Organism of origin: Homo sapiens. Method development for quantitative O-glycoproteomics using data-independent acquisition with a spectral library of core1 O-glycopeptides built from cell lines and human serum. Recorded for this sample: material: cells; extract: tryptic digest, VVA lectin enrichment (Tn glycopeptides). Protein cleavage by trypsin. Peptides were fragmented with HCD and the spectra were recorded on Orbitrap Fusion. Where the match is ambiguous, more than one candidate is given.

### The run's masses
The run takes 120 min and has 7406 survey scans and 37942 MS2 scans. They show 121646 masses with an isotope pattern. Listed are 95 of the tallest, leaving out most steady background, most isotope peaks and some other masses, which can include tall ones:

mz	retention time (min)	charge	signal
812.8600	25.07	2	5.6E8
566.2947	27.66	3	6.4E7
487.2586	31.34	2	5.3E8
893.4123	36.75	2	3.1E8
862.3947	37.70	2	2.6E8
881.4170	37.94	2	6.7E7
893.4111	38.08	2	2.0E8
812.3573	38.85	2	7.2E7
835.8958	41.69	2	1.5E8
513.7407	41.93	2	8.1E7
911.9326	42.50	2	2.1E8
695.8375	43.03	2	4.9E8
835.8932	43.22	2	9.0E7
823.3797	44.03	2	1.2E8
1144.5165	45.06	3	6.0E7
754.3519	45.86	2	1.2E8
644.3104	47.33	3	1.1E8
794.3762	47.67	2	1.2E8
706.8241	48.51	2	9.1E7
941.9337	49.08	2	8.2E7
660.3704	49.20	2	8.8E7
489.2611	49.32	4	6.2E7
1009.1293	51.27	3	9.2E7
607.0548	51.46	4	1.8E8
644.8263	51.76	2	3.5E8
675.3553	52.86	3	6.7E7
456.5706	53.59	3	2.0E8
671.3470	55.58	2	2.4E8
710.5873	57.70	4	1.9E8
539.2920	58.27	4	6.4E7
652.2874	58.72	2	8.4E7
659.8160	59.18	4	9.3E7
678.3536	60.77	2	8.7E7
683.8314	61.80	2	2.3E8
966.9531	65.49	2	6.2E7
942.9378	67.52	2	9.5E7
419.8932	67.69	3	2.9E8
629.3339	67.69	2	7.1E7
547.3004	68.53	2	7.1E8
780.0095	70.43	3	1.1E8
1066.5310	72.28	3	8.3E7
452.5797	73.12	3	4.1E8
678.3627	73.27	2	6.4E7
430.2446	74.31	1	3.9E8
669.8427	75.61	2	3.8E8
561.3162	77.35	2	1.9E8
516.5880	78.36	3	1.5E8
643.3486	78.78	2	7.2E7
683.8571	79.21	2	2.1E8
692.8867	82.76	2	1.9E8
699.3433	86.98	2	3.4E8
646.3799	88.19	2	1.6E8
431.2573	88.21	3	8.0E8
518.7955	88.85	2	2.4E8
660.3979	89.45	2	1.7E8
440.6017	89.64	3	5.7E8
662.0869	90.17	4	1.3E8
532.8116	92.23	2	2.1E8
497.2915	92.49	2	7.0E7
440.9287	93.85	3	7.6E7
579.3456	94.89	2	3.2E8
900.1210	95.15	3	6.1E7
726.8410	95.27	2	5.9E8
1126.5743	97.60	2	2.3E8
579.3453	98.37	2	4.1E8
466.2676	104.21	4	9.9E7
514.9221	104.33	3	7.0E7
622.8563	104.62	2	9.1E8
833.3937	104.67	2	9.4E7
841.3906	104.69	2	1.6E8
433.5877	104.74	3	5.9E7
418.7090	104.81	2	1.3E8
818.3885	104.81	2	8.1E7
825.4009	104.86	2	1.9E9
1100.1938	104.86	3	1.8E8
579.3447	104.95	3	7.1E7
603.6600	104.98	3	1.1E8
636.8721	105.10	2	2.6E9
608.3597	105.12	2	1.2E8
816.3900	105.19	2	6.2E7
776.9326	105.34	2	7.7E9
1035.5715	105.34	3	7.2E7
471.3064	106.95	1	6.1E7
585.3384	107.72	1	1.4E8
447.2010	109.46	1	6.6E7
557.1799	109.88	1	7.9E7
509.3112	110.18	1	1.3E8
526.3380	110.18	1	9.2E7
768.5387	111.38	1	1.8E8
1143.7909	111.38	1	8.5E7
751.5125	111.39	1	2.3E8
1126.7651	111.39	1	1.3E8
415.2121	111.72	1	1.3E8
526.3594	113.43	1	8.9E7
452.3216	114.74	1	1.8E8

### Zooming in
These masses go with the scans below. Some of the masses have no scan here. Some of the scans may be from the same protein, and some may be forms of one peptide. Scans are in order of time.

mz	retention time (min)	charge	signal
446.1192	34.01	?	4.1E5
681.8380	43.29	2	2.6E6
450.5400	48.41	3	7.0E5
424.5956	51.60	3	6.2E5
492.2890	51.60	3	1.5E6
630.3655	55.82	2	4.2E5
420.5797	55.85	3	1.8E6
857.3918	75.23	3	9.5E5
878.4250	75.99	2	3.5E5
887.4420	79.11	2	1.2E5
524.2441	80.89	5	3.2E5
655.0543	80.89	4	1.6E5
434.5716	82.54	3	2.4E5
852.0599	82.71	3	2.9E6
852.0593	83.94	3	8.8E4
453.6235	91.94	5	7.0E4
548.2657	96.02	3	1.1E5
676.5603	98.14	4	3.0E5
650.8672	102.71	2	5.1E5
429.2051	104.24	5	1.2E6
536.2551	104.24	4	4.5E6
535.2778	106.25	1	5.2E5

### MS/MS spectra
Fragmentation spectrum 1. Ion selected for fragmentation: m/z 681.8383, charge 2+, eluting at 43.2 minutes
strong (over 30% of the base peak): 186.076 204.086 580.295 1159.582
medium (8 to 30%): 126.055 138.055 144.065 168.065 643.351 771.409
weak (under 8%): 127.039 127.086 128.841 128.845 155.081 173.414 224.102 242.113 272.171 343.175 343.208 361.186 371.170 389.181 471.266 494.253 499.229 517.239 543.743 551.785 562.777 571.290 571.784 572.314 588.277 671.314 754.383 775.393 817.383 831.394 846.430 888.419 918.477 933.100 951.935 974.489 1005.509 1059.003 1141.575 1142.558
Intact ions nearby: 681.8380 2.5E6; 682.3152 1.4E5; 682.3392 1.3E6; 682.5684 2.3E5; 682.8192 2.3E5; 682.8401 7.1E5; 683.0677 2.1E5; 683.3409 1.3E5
What each peak is: y2 +PR = 272.171, y3 +A = 343.208, y4 +Q = 471.266, y5 +T = 572.314, y6 +A = 643.351, y7 +Q = 771.409, y8 +F = 918.477, y9 +S = 1005.509, y10^2 +P = 551.785, b2 +GP = 155.081, b3 +S = 242.113, b4 +F = 389.181, b5 +Q = 517.239, b6 +A = 588.277, b8 +TQ = 817.383, b9 +A = 888.419, y7-NH3 = 754.383, y9-H2O^2 = 494.253, b3-H2O = 224.102, b4-H2O = 371.170, b5-H2O = 499.229, b7-H2O = 671.314, a2 = 127.086, a4 = 361.186, HexNAc fragment = 138.055, HexNAc fragment = 144.065, HexNAc-2H2O = 168.065, HexNAc-H2O = 186.076, HexNAc = 204.086, Y0^2 = 580.295, Y0 = 1159.582
Candidate: GPSFQATQAPR plus O-linked sugar of composition HexNAc1 (+203.079 Da), site not determined [90%]
Protein: GDNF family receptor alpha-2 (GFRA2, O00451)

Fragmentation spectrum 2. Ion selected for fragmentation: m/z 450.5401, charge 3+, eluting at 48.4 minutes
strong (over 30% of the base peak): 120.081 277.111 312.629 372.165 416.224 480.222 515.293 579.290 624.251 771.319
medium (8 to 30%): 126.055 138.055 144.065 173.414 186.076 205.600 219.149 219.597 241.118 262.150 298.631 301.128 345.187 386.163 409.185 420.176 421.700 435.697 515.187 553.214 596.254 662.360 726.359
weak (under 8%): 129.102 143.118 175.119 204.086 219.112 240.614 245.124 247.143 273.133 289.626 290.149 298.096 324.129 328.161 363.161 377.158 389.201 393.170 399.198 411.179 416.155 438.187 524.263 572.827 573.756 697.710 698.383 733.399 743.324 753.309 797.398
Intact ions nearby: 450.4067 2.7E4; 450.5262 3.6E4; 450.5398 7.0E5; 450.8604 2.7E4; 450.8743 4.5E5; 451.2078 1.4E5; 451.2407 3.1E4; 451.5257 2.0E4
What each peak is: y1 +R = 175.119, y2 +S = 262.150, y3 +M[Oxidation] = 409.185, y4 +A = 480.222, y4^2 = 240.614, y5 +V = 579.290, y5^2 = 290.149, y6 +F = 726.359, y7 +A = 797.398, y7^2 = 399.198, b2 +HY = 301.128, b3 +H = 438.187, b3^2 = 219.597, b4 +D = 553.214, b4^2 = 277.111, b5 +A = 624.251, b5^2 = 312.629, b6 +F = 771.319, b6^2 = 386.163, b7^2 +V = 435.697, y2-NH3 = 245.124, y3-CH4SO = 345.187, y4-CH4SO = 416.224, y5-CH4SO = 515.293, y6-CH4SO = 662.360, y7-CH4SO = 733.399, b3-H2O = 420.176, b6-H2O = 753.309, b6-H2O^2 = 377.158, a2 = 273.133, a5 = 596.254, a6 = 743.324, AF internal = 219.112, FV-CO internal = 219.149, FV internal = 247.143, HDA internal = 324.129, YHD internal = 416.155, Imm-F = 120.081
Candidate: HYHDAFVAM[Oxidation]SR [99%]
Protein: Kelch-like protein 17 (KLHL17, Q6TDP4)

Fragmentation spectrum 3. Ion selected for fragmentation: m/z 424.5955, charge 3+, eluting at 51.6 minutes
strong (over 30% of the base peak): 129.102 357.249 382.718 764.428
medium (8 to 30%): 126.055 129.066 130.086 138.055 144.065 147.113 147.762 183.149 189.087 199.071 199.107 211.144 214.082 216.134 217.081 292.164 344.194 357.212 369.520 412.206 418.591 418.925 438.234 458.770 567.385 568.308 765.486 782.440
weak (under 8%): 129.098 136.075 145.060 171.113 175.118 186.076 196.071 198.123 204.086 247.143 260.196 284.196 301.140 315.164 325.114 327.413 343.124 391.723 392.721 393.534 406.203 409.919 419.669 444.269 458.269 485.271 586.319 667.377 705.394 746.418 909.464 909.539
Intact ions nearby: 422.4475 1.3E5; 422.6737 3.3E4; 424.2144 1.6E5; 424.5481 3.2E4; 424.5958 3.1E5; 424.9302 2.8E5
What each peak is: y1 +K = 147.113, y2 +I = 260.196, y3 +P = 357.249, y5 +PI = 567.385, y5^2 = 284.196, y7 +PT = 765.486, b2 +SK = 216.134, b6 = 705.394, b8^2 +PI = 458.269, y1-H2O = 129.102, y1-NH3 = 130.086, b2-H2O = 198.123, b2-NH3 = 199.107, b6-H2O^2 = 344.194, b7-H2O^2 = 392.721, parent-H2O^3 = 418.591, Imm-Y = 136.075, parent-H2O^3 isotope = 418.925
Candidate: SKYKPTPIPIK [99%]
Protein: Desmoglein-2 (DSG2, Q14126)

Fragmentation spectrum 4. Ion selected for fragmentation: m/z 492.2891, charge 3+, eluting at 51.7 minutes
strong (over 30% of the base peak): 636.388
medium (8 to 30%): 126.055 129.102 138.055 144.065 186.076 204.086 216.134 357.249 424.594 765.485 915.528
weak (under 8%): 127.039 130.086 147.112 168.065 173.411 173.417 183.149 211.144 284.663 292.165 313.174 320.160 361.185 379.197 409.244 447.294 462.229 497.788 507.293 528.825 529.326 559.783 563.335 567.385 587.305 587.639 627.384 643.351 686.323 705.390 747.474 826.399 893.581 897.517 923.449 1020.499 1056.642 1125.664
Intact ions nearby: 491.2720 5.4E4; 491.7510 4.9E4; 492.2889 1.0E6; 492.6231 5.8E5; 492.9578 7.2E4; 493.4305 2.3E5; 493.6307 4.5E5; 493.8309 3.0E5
What each peak is: y1 +K = 147.112, y3 +PI = 357.249, y5 +PI = 567.385, y7 +PT = 765.485, y8 +K = 893.581, y8^2 = 447.294, y9 +Y = 1056.642, y9^2 = 528.825, b2 +SK = 216.134, b3 +Y = 379.197, b4 +K = 507.293, b6 +PT = 705.390, b8 +PI = 915.528, b10 +PI = 1125.664, b10^2 = 563.335, y1-H2O = 129.102, y1-NH3 = 130.086, y7-H2O = 747.474, b3-H2O = 361.185, b8-H2O = 897.517, b9-H2O^2 = 497.788, HexNAc fragment = 138.055, HexNAc fragment = 144.065, HexNAc-2H2O = 168.065, HexNAc-H2O = 186.076, HexNAc = 204.086, Y0^3 = 424.594, Y0^2 = 636.388, PI-CO internal = 183.149, PI internal = 211.144, KY internal = 292.165, PTPI internal = 409.244
Candidate: SKYKPTPIPIK + O-linked sugar of composition HexNAc1 (+203.079 Da) (site open) [90%]
Protein: Desmoglein-2 (DSG2, Q14126)

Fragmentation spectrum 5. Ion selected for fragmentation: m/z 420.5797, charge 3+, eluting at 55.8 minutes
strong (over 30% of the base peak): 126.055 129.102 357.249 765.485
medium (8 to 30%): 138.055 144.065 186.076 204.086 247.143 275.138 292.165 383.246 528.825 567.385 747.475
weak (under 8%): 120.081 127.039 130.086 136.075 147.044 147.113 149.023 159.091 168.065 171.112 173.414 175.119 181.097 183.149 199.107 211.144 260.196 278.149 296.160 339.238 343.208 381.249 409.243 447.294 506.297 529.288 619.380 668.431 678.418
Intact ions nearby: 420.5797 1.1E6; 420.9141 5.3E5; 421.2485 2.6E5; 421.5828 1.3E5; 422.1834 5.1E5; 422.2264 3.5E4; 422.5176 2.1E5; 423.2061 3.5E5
What each peak is: y1 +K = 147.113, y2 +I = 260.196, y3 +P = 357.249, y5 +PI = 567.385, y6 +T = 668.431, y7 +P = 765.485, y7^2 = 383.246, y8^2 +K = 447.294, b2 +YK = 292.165, y1-H2O = 129.102, y1-NH3 = 130.086, y3-H2O = 339.238, y7-H2O = 747.475, b2-NH3 = 275.138, HexNAc fragment = 138.055, HexNAc fragment = 144.065, HexNAc-2H2O = 168.065, HexNAc-H2O = 186.076, HexNAc = 204.086, Y0^2 = 528.825, PT-CO internal = 171.112, PT-H2O internal = 181.097, PI-CO internal = 183.149, PT internal = 199.107, PI internal = 211.144, PTP-H2O internal = 278.149, PTP internal = 296.160, PTPI internal = 409.243, PTPIP internal = 506.297, PTPIPI internal = 619.380, Imm-Y = 136.075
Candidate: YKPT[Glycan:O-HexNAc1]PIPIK [90%]
Protein: Desmoglein-2 (DSG2, Q14126)

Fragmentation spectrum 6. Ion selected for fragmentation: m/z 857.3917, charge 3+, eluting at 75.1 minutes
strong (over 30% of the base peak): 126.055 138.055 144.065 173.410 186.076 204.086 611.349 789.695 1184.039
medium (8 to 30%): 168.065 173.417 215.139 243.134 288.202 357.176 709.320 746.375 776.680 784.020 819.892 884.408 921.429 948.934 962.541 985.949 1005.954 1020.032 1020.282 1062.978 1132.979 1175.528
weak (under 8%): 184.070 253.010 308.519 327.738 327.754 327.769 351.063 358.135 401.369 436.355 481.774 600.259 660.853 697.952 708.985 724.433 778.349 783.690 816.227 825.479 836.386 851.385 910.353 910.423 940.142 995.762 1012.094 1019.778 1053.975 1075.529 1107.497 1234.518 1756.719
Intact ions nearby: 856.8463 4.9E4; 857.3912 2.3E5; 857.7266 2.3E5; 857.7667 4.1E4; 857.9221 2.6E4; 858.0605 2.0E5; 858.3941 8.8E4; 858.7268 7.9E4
What each peak is: y2 +LR = 288.202, y5 +PPE = 611.349, y6 +I = 724.433, y7 +T = 825.479, y8 +H = 962.541, y8^2 = 481.774, y13^2 = 746.375, y14^2 +M[Oxidation] = 819.892, y15^2 +E = 884.408, y16^2 +E = 948.934, y17^2 +N = 1005.954, y18^2 +N = 1062.978, y18^3 = 708.985, b2 +LE = 243.134, b3 +N = 357.176, b5 +NE = 600.259, b15 = 1756.719, y18-H2O^2 = 1053.975, a2 = 215.139, HexNAc fragment = 138.055, HexNAc fragment = 144.065, HexNAc-2H2O = 168.065, HexNAc-H2O = 186.076, HexNAc = 204.086, Y0^3 = 789.695, Y0^2 = 1184.039, ENN internal = 358.135
Candidate: LENNEEM[Oxidation]GDEEVHT[Glycan:O-HexNAc1]IPPELR [90%]
Protein: Isoform 2 of Transforming growth factor beta receptor type 3 (TGFBR3, Q03167-2)

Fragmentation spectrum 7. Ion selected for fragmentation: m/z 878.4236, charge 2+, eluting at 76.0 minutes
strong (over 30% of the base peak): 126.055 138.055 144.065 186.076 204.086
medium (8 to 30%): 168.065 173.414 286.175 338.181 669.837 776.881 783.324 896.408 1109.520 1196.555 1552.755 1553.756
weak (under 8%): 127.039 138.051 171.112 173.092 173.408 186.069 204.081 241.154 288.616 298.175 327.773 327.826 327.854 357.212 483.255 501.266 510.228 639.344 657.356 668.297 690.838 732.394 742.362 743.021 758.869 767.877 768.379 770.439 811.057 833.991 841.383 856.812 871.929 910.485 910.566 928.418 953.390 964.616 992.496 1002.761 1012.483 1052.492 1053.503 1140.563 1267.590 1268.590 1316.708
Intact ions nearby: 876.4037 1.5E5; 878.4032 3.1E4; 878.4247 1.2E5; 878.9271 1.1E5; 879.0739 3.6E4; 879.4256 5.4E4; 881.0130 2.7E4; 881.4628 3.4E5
What each peak is: y2 +YR = 338.181, y4 +GD = 510.228, y6 +AS = 668.297, y7 +D = 783.324, y8 +L = 896.408, y10 +GV = 1052.492, y11 +G = 1109.520, y12 +S = 1196.555, y13 +A = 1267.590, y14^2 +L = 690.838, b2 +TA = 173.092, b3 +L = 286.175, b4 +A = 357.212, b6 +SG = 501.266, b8 +GV = 657.356, b9 +L = 770.439, b6-H2O = 483.255, b8-H2O = 639.344, HexNAc fragment = 138.055, HexNAc fragment = 144.065, HexNAc-2H2O = 168.065, HexNAc-H2O = 186.076, HexNAc = 204.086, Y0^2 = 776.881, Y0 = 1552.755, y13 isotope = 1268.590, Y0 isotope = 1553.756
Candidate: TALASGGVLDASGDYR, carrying O-linked sugar of composition HexNAc1 (+203.079 Da) at an undetermined site [90%]
Protein: Beta-1,4-glucuronyltransferase 1 (B4GAT1, O43505)

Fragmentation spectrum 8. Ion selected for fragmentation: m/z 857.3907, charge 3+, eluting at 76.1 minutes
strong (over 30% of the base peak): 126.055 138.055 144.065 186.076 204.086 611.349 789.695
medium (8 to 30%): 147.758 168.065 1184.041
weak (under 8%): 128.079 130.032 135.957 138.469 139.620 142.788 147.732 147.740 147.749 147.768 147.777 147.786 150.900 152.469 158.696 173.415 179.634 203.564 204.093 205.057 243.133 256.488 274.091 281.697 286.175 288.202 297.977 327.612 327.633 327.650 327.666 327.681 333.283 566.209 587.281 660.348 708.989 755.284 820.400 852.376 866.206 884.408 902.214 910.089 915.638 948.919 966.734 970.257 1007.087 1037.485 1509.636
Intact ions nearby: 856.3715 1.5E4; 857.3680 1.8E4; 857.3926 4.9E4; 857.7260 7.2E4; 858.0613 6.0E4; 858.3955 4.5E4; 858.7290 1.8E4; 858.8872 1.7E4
What each peak is: no assignments
Candidate: no peptide assigned

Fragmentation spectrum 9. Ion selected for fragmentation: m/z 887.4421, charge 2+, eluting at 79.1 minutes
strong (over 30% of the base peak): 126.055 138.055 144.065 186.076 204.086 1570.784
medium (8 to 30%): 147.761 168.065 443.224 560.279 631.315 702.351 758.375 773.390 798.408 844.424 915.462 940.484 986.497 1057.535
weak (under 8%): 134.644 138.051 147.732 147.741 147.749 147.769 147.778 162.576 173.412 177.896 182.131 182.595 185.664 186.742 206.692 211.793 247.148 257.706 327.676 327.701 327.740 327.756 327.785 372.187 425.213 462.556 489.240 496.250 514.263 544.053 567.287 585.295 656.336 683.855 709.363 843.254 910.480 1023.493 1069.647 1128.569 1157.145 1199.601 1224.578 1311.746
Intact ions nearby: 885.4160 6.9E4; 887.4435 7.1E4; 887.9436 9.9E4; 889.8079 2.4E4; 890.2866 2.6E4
What each peak is: y5 = 489.240, y6 +A = 560.279, y7 +A = 631.315, y8 +A = 702.351, y9 +A = 773.390, y10 +A = 844.424, y11 +A = 915.462, y12 +A = 986.497, y13 +A = 1057.535, y14 +A = 1128.569, y15 +A = 1199.601, b5 = 372.187, b6 +A = 443.224, b7 +A = 514.263, b8 +A = 585.295, b9 +A = 656.336, b11 +AA = 798.408, b13 +AA = 940.484, b6-H2O = 425.213, b7-H2O = 496.250, b8-H2O = 567.287, b10-H2O = 709.363, HexNAc fragment = 138.055, HexNAc fragment = 144.065, HexNAc-2H2O = 168.065, HexNAc-H2O = 186.076, HexNAc = 204.086, Y0 = 1570.784
Candidate: GT[Glycan:O-HexNAc1]AAAAAAAAAAAAAGEGAR [90%]
Protein: Magnesium transporter NIPA1 (NIPA1, Q7RTP0)

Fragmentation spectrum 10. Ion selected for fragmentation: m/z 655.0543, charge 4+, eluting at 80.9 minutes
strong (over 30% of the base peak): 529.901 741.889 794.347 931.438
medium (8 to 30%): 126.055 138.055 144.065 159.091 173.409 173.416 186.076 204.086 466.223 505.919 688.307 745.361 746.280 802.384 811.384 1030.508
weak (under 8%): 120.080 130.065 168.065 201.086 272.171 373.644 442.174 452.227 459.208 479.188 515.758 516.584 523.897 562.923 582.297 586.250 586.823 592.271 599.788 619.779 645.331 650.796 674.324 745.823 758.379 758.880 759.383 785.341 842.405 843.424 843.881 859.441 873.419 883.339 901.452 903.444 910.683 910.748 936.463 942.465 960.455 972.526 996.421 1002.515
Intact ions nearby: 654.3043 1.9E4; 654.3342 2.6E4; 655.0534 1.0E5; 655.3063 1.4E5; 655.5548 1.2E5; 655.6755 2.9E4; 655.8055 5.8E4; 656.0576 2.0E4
What each peak is: y4 = 586.250, y5 +C[Carbamidomethyl] = 746.280, y5^2 = 373.644, y6 +H = 883.339, y6^2 = 442.174, y7 +L = 996.421, y9^2 +EI = 619.779, y10^2 +H = 688.307, y10^3 = 459.208, y11^2 +D = 745.823, y12^2 +P = 794.347, y12^3 = 529.901, y13^2 +V = 843.881, y13^3 = 562.923, b6 = 582.297, b7 +Y = 745.361, b8 +W = 931.438, b8^2 = 466.223, b9 +V = 1030.508, b9^2 = 515.758, b14^2 = 811.384, b16^2 +LH = 936.463, y12-H2O^2 = 785.341, b14-H2O^2 = 802.384, a8 = 903.444, a9 = 1002.515, parent-NH3^4 = 650.796, PDHE internal = 479.188, PDHEI internal = 592.271, Imm-W = 159.091
Candidate: DAARPAYWVPDHEILHC[Carbamidomethyl]HNC[Carbamidomethyl]R [99%]
Protein: Zinc finger FYVE domain-containing protein 1 (ZFYVE1, Q9HBF4)

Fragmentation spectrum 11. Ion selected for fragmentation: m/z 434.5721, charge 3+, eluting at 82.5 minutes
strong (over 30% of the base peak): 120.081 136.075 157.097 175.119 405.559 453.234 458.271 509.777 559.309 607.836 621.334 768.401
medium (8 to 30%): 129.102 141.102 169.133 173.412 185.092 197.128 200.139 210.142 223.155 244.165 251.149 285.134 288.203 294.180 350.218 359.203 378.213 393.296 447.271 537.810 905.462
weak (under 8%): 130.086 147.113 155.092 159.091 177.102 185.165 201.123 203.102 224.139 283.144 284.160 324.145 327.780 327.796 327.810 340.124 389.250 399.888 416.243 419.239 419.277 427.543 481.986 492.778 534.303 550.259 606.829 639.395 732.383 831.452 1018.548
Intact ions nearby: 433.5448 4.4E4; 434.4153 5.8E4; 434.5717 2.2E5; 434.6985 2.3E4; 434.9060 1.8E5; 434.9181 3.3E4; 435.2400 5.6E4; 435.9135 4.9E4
What each peak is: y2 +PS = 203.102, y3 +R = 359.203, y4 +V = 458.271, y5 +Y = 621.334, y6 +F = 768.401, y7 +H = 905.462, y7^2 = 453.234, y8 +L = 1018.548, y8^2 = 509.777, y9^2 +V = 559.309, y10^2 +P = 607.836, y10^3 = 405.559, b2 +SP = 185.092, b3 +V = 284.160, b5 +LH = 534.303, a2 = 157.097, PV-CO internal = 169.133, PV internal = 197.128, LH-CO internal = 223.155, LH internal = 251.149, HF internal = 285.134, VLH internal = 350.218, YVR internal = 419.239, PVLH internal = 447.271, Imm-F = 120.081, Imm-Y = 136.075
Candidate: SPVLHFYVRPS [99%]
Protein: Phosphoribosylformylglycinamidine synthase (PFAS, O15067)

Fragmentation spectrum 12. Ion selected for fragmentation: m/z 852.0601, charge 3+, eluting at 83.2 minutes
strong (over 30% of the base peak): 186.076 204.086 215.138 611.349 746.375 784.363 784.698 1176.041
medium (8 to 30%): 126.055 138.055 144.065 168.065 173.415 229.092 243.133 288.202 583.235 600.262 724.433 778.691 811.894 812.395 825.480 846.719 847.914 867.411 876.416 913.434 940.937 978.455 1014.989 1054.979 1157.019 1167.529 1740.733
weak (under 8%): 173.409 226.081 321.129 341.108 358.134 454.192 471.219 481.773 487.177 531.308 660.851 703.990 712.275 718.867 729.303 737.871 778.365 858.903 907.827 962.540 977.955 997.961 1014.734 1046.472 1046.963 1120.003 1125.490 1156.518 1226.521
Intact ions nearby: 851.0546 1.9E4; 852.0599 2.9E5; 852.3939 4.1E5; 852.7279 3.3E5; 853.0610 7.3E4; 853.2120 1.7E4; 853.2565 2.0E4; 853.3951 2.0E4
What each peak is: y2 +LR = 288.202, y5 +PPE = 611.349, y6 +I = 724.433, y7 +T = 825.480, y8 +H = 962.540, y8^2 = 481.773, y9^2 +V = 531.308, y13^2 = 746.375, y14^2 +M = 811.894, y15^2 +E = 876.416, y16^2 +E = 940.937, y17^2 +N = 997.961, y18^2 +N = 1054.979, b2 +LE = 243.133, b4 +NN = 471.219, b5 +E = 600.262, b6 +E = 729.303, b15 = 1740.733, y15-H2O^2 = 867.411, y18-NH3^2 = 1046.472, b4-NH3 = 454.192, b5-NH3 = 583.235, b6-NH3 = 712.275, a2 = 215.138, HexNAc fragment = 138.055, HexNAc fragment = 144.065, HexNAc-2H2O = 168.065, HexNAc-H2O = 186.076, HexNAc = 204.086, Y0^3 = 784.363, Y0^2 = 1176.041, NN internal = 229.092, ENN internal = 358.134, ENNE internal = 487.177, Y0^3 isotope = 784.698, y14^2 isotope = 812.395
Candidate: LENNEEMGDEEVHT[Glycan:O-HexNAc1]IPPELR [90%]
Protein: Isoform 2 of Transforming growth factor beta receptor type 3 (TGFBR3, Q03167-2)

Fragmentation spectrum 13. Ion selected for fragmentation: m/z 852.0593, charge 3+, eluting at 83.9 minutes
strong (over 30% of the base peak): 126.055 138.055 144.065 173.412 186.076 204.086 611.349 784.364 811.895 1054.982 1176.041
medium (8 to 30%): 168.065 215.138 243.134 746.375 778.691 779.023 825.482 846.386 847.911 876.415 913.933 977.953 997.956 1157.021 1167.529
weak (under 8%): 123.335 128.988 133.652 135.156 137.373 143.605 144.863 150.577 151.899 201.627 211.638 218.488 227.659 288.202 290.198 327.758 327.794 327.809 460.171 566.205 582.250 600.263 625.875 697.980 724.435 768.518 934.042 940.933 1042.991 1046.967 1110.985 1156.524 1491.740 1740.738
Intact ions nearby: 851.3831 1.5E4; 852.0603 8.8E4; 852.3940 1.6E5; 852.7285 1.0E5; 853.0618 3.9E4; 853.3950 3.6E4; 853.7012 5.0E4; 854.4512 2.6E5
What each peak is: y2 +LR = 288.202, y5 +PPE = 611.349, y6 +I = 724.435, y7 +T = 825.482, y13 = 1491.740, y13^2 = 746.375, y14^2 +M = 811.895, y15^2 +E = 876.415, y16^2 +E = 940.933, y17^2 +N = 997.956, y18^2 +N = 1054.982, b2 +LE = 243.134, b5 +NNE = 600.263, b15 = 1740.738, y19-NH3^2 = 1110.985, b5-H2O = 582.250, a2 = 215.138, HexNAc fragment = 138.055, HexNAc fragment = 144.065, HexNAc-2H2O = 168.065, HexNAc-H2O = 186.076, HexNAc = 204.086, Y0^3 = 784.364, Y0^2 = 1176.041
Candidate: LENNEEMGDEEVHT[Glycan:O-HexNAc1]IPPELR [90%]
Protein: Isoform 2 of Transforming growth factor beta receptor type 3 (TGFBR3, Q03167-2)

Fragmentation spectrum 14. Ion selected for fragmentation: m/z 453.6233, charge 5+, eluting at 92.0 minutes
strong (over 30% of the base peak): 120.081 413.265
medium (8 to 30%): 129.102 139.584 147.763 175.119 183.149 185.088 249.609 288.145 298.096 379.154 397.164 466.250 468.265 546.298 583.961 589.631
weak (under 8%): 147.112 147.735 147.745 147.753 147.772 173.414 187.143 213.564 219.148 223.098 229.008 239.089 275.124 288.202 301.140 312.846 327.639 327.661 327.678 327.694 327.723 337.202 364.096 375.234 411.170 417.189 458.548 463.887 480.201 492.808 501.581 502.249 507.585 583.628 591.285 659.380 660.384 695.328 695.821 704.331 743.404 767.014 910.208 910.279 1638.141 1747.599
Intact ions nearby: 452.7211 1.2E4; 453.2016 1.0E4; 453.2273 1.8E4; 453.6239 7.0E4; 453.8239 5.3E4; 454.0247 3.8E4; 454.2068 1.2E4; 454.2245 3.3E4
What each peak is: y1 +R = 175.119, y2 +L = 288.202, y3 +S = 375.234, y5 +GN = 546.298, y6 +L = 659.380, y12^2 = 704.331, y13^3 +L = 507.585, y15^3 +FV = 589.631, b2 +HC[Carbamidomethyl] = 298.096, b3 +V = 397.164, b4^2 +T = 249.609, y7-NH3 = 743.404, y12-H2O^2 = 695.328, y12-NH3^2 = 695.821, b3-H2O = 379.154, b4-H2O = 480.201, Imm-F = 120.081
Candidate: HC[Carbamidomethyl]VTFVLHEEDHTLGNSLR [99%]
Protein: DNA-directed RNA polymerases I and III subunit RPAC2 (POLR1D, P0DPB6)

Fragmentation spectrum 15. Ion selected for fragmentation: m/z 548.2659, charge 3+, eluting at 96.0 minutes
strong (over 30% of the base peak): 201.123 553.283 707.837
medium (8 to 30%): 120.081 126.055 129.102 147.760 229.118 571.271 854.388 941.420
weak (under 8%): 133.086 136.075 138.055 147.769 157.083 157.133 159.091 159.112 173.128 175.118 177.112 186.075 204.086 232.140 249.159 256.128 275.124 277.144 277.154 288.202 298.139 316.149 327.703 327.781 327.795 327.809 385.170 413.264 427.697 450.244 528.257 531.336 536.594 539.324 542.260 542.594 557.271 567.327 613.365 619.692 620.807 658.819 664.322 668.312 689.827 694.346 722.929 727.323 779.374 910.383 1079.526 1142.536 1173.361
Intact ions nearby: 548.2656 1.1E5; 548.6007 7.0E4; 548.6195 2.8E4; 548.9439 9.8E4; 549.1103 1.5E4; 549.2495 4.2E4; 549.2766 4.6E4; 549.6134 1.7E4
What each peak is: y1 +R = 175.118, y2 +G = 232.140, y5 +PSH = 553.283, y5^2 = 277.144, y6 +D = 668.312, y7 +W = 854.388, y7^2 = 427.697, y8 +S = 941.420, y10^2 +SL = 571.271, y11^2 +V = 620.807, y12^2 +S = 664.322, y13^2 +S = 707.837, b2 +DL = 229.118, b3 +S = 316.149, b3-H2O = 298.139, b4-H2O = 385.170, a2 = 201.123, parent-H2O^3 = 542.260, parent-NH3^3 = 542.594, Imm-W = 159.091
Candidate: DLSSVSLSWDPSHGR [99%]
Protein: GON-4-like protein (GON4L, Q3T8J9)

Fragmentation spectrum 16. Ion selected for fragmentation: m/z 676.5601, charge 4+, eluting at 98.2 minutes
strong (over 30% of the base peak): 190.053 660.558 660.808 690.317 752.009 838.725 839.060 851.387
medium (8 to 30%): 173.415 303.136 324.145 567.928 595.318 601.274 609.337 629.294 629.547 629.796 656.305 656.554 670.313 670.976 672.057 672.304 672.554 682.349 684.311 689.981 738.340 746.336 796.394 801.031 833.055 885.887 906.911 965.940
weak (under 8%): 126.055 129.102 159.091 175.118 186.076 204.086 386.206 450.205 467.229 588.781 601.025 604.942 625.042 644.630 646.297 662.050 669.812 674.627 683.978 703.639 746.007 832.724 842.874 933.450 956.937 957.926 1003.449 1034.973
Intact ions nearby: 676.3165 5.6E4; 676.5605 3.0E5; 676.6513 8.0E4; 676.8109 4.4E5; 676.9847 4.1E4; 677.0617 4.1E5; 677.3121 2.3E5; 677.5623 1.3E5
What each peak is: y1 +R = 175.118, y5 = 595.318, y6 +S = 682.349, y7 +N = 796.394, y8 +H = 933.450, y8^2 = 467.229, y11^2 +YNQ = 669.812, y12^2 +H = 738.340, y14^2 +PE = 851.387, y14^3 = 567.928, y16^2 +TQ = 965.940, y17^3 +H = 689.981, y18^3 +W = 752.009, y19^3 +F = 801.031, y19^4 = 601.025, y20^3 +L = 838.725, y20^4 = 629.294, b1 +[Acetyl]-M[Oxidation] = 190.053, b2 +L = 303.136, b3 +F = 450.205, b13^2 = 885.887, b15^3 +HN = 674.627, b16^3 +S = 703.639, y11-H2O^2 = 660.808, y14-NH3^2 = 842.874, y15-NH3^2 = 906.911, y16-H2O^2 = 956.937, b3-CH4SO = 386.206, parent-CH4SO^4 = 660.558, parent-H2O^4 = 672.057, parent-NH3^4 = 672.304, WH internal = 324.145, Imm-W = 159.091, y19^4 isotope = 601.274, y20^4 isotope = 629.547, y20^4 2nd isotope = 629.796, parent-NH3^4 isotope = 672.554, y17^3 isotope = 690.317, y20^3 isotope = 839.060
Candidate: [Acetyl]-M[Oxidation]LFWHTQPEHYNQHNSGSYLR [99%]
Protein: Transcription factor CP2-like protein 1 (TFCP2L1, Q9NZI6)

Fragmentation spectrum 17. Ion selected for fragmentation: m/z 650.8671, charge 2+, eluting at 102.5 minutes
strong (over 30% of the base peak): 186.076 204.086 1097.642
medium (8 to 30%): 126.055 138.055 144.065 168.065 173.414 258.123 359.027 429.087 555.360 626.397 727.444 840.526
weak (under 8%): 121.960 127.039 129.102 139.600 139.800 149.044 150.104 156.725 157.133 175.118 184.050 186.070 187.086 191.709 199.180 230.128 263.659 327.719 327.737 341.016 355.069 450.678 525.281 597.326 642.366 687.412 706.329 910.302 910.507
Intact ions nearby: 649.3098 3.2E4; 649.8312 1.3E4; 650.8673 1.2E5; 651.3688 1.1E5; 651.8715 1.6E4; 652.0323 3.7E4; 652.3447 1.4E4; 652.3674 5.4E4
What each peak is: y1 +R = 175.118, y5 = 555.360, y6 +A = 626.397, y7 +T = 727.444, y8 +I = 840.526, b2 +AW = 258.123, b5-H2O = 525.281, a2 = 230.128, HexNAc fragment = 138.055, HexNAc fragment = 144.065, HexNAc-2H2O = 168.065, HexNAc-H2O = 186.076, HexNAc = 204.086, Y0 = 1097.642
Candidate: AWIT[Glycan:O-HexNAc1]APVALR [90%]
Protein: Desmoglein-2 (DSG2, Q14126)

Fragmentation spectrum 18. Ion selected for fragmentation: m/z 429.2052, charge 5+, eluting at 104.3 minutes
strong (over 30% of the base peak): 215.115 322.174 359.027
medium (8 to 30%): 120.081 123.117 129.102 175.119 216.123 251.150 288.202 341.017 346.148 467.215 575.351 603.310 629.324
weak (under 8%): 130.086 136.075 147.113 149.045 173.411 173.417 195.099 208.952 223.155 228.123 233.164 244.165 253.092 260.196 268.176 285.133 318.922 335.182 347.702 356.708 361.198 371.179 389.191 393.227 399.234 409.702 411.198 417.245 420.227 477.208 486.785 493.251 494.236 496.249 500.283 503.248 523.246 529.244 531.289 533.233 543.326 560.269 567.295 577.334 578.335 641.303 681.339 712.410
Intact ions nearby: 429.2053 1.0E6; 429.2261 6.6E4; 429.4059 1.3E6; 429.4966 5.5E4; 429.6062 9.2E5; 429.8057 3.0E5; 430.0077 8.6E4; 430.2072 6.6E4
What each peak is: y1 +K = 147.113, y2 +L = 260.196, y3 +C[Carbamidomethyl] = 420.227, y4 +F = 567.295, y5 +N = 681.339, y6^2 +H = 409.702, y7^2 +D = 467.215, b2 +HL = 251.150, b4 +QD = 494.236, b5 +F = 641.303, b8^2 +HLN = 503.248, y1-H2O = 129.102, y1-NH3 = 130.086, b3-H2O = 361.198, b4-NH3 = 477.208, b9-NH3^2 = 523.246, a2 = 223.155, Imm-F = 120.081
Candidate: HLQDFHLNGFDHNFC[Carbamidomethyl]LK [99%]
Protein: Galactose mutarotase (GALM, Q96C23)

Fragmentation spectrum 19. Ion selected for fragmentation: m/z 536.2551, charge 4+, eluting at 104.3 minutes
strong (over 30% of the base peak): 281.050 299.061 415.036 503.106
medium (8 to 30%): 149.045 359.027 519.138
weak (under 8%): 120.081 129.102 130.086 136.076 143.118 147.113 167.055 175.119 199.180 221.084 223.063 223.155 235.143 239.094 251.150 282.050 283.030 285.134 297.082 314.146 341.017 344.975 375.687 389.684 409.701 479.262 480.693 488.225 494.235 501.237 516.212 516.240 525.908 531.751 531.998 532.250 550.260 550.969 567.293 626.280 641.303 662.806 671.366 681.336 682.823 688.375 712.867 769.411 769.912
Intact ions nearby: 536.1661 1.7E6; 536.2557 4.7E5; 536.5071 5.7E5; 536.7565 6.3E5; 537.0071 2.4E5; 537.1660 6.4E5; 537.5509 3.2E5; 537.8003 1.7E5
Same neutral mass as scan 18, at another charge and at about the same time. Recurring here: that scan's b2, b4, b5, y1, y4, y5 and y6^2.
What each peak is: y1 +K = 147.113, y4 +FC[Carbamidomethyl]L = 567.293, y5 +N = 681.336, y6^2 +H = 409.701, y10^2 = 626.280, y11^2 +L = 682.823, y12^3 +H = 501.237, y13^3 +F = 550.260, b2 +HL = 251.150, b4 +QD = 494.235, b5 +F = 641.303, b6^2 +H = 389.684, b11^2 = 662.806, b13^3 +HN = 525.908, y1-H2O = 129.102, y1-NH3 = 130.086, a2 = 223.155, parent-NH3^4 = 531.998, Imm-F = 120.081, parent-NH3^4 isotope = 532.250
Candidate: HLQDFHLNGFDHNFC[Carbamidomethyl]LK [90%]
Protein: Galactose mutarotase (GALM, Q96C23)

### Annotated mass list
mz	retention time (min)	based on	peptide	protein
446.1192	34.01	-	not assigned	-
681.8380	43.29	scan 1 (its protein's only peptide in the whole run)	GPSFQATQAPR plus O-linked sugar of composition HexNAc1 (+203.079 Da), site not determined	GFRA2 (rests on one peptide)
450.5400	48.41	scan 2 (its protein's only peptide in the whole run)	HYHDAFVAM[Oxidation]SR	KLHL17 (rests on one peptide)
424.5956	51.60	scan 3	SKYKPTPIPIK	DSG2
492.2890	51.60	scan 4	SKYKPTPIPIK with O-linked sugar of composition HexNAc1 (+203.079 Da); the site is not settled	DSG2
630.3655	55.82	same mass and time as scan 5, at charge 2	YKPT[Glycan:O-HexNAc1]PIPIK	DSG2
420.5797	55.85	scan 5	YKPT[Glycan:O-HexNAc1]PIPIK	DSG2
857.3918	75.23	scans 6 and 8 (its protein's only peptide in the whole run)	LENNEEM[Oxidation]GDEEVHT[Glycan:O-HexNAc1]IPPELR	TGFBR3 (rests on one peptide)
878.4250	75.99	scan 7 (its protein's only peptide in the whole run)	TALASGGVLDASGDYR and O-linked sugar of composition HexNAc1 (+203.079 Da), position not fixed by the fragments	B4GAT1 (rests on one peptide)
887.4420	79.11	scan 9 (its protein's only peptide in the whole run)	GT[Glycan:O-HexNAc1]AAAAAAAAAAAAAGEGAR	NIPA1 (rests on one peptide)
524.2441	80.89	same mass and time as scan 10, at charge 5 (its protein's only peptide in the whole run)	DAARPAYWVPDHEILHC[Carbamidomethyl]HNC[Carbamidomethyl]R	ZFYVE1 (rests on one peptide)
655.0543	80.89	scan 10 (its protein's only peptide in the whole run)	DAARPAYWVPDHEILHC[Carbamidomethyl]HNC[Carbamidomethyl]R	ZFYVE1 (rests on one peptide)
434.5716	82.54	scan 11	SPVLHFYVRPS	PFAS
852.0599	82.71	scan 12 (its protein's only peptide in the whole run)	LENNEEMGDEEVHT[Glycan:O-HexNAc1]IPPELR	TGFBR3 (rests on one peptide)
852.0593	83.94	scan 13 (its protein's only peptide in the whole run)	LENNEEMGDEEVHT[Glycan:O-HexNAc1]IPPELR	TGFBR3 (rests on one peptide)
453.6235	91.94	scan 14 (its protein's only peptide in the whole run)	HC[Carbamidomethyl]VTFVLHEEDHTLGNSLR	POLR1D (rests on one peptide)
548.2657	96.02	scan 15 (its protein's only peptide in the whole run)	DLSSVSLSWDPSHGR	GON4L (rests on one peptide)
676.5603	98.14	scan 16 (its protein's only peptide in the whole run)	[Acetyl]-M[Oxidation]LFWHTQPEHYNQHNSGSYLR	TFCP2L1 (rests on one peptide)
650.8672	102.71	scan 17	AWIT[Glycan:O-HexNAc1]APVALR	DSG2
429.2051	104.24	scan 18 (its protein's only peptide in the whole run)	HLQDFHLNGFDHNFC[Carbamidomethyl]LK	GALM (rests on one peptide)
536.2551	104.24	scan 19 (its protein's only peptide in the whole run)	HLQDFHLNGFDHNFC[Carbamidomethyl]LK	GALM (rests on one peptide)
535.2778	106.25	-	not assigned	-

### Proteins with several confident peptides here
- Scans 3, 4, 5 and 17: 3 peptides of Desmoglein-2 (DSG2, Q14126). These scans cover residues 50-59 and 366-376 of its 1118 residues.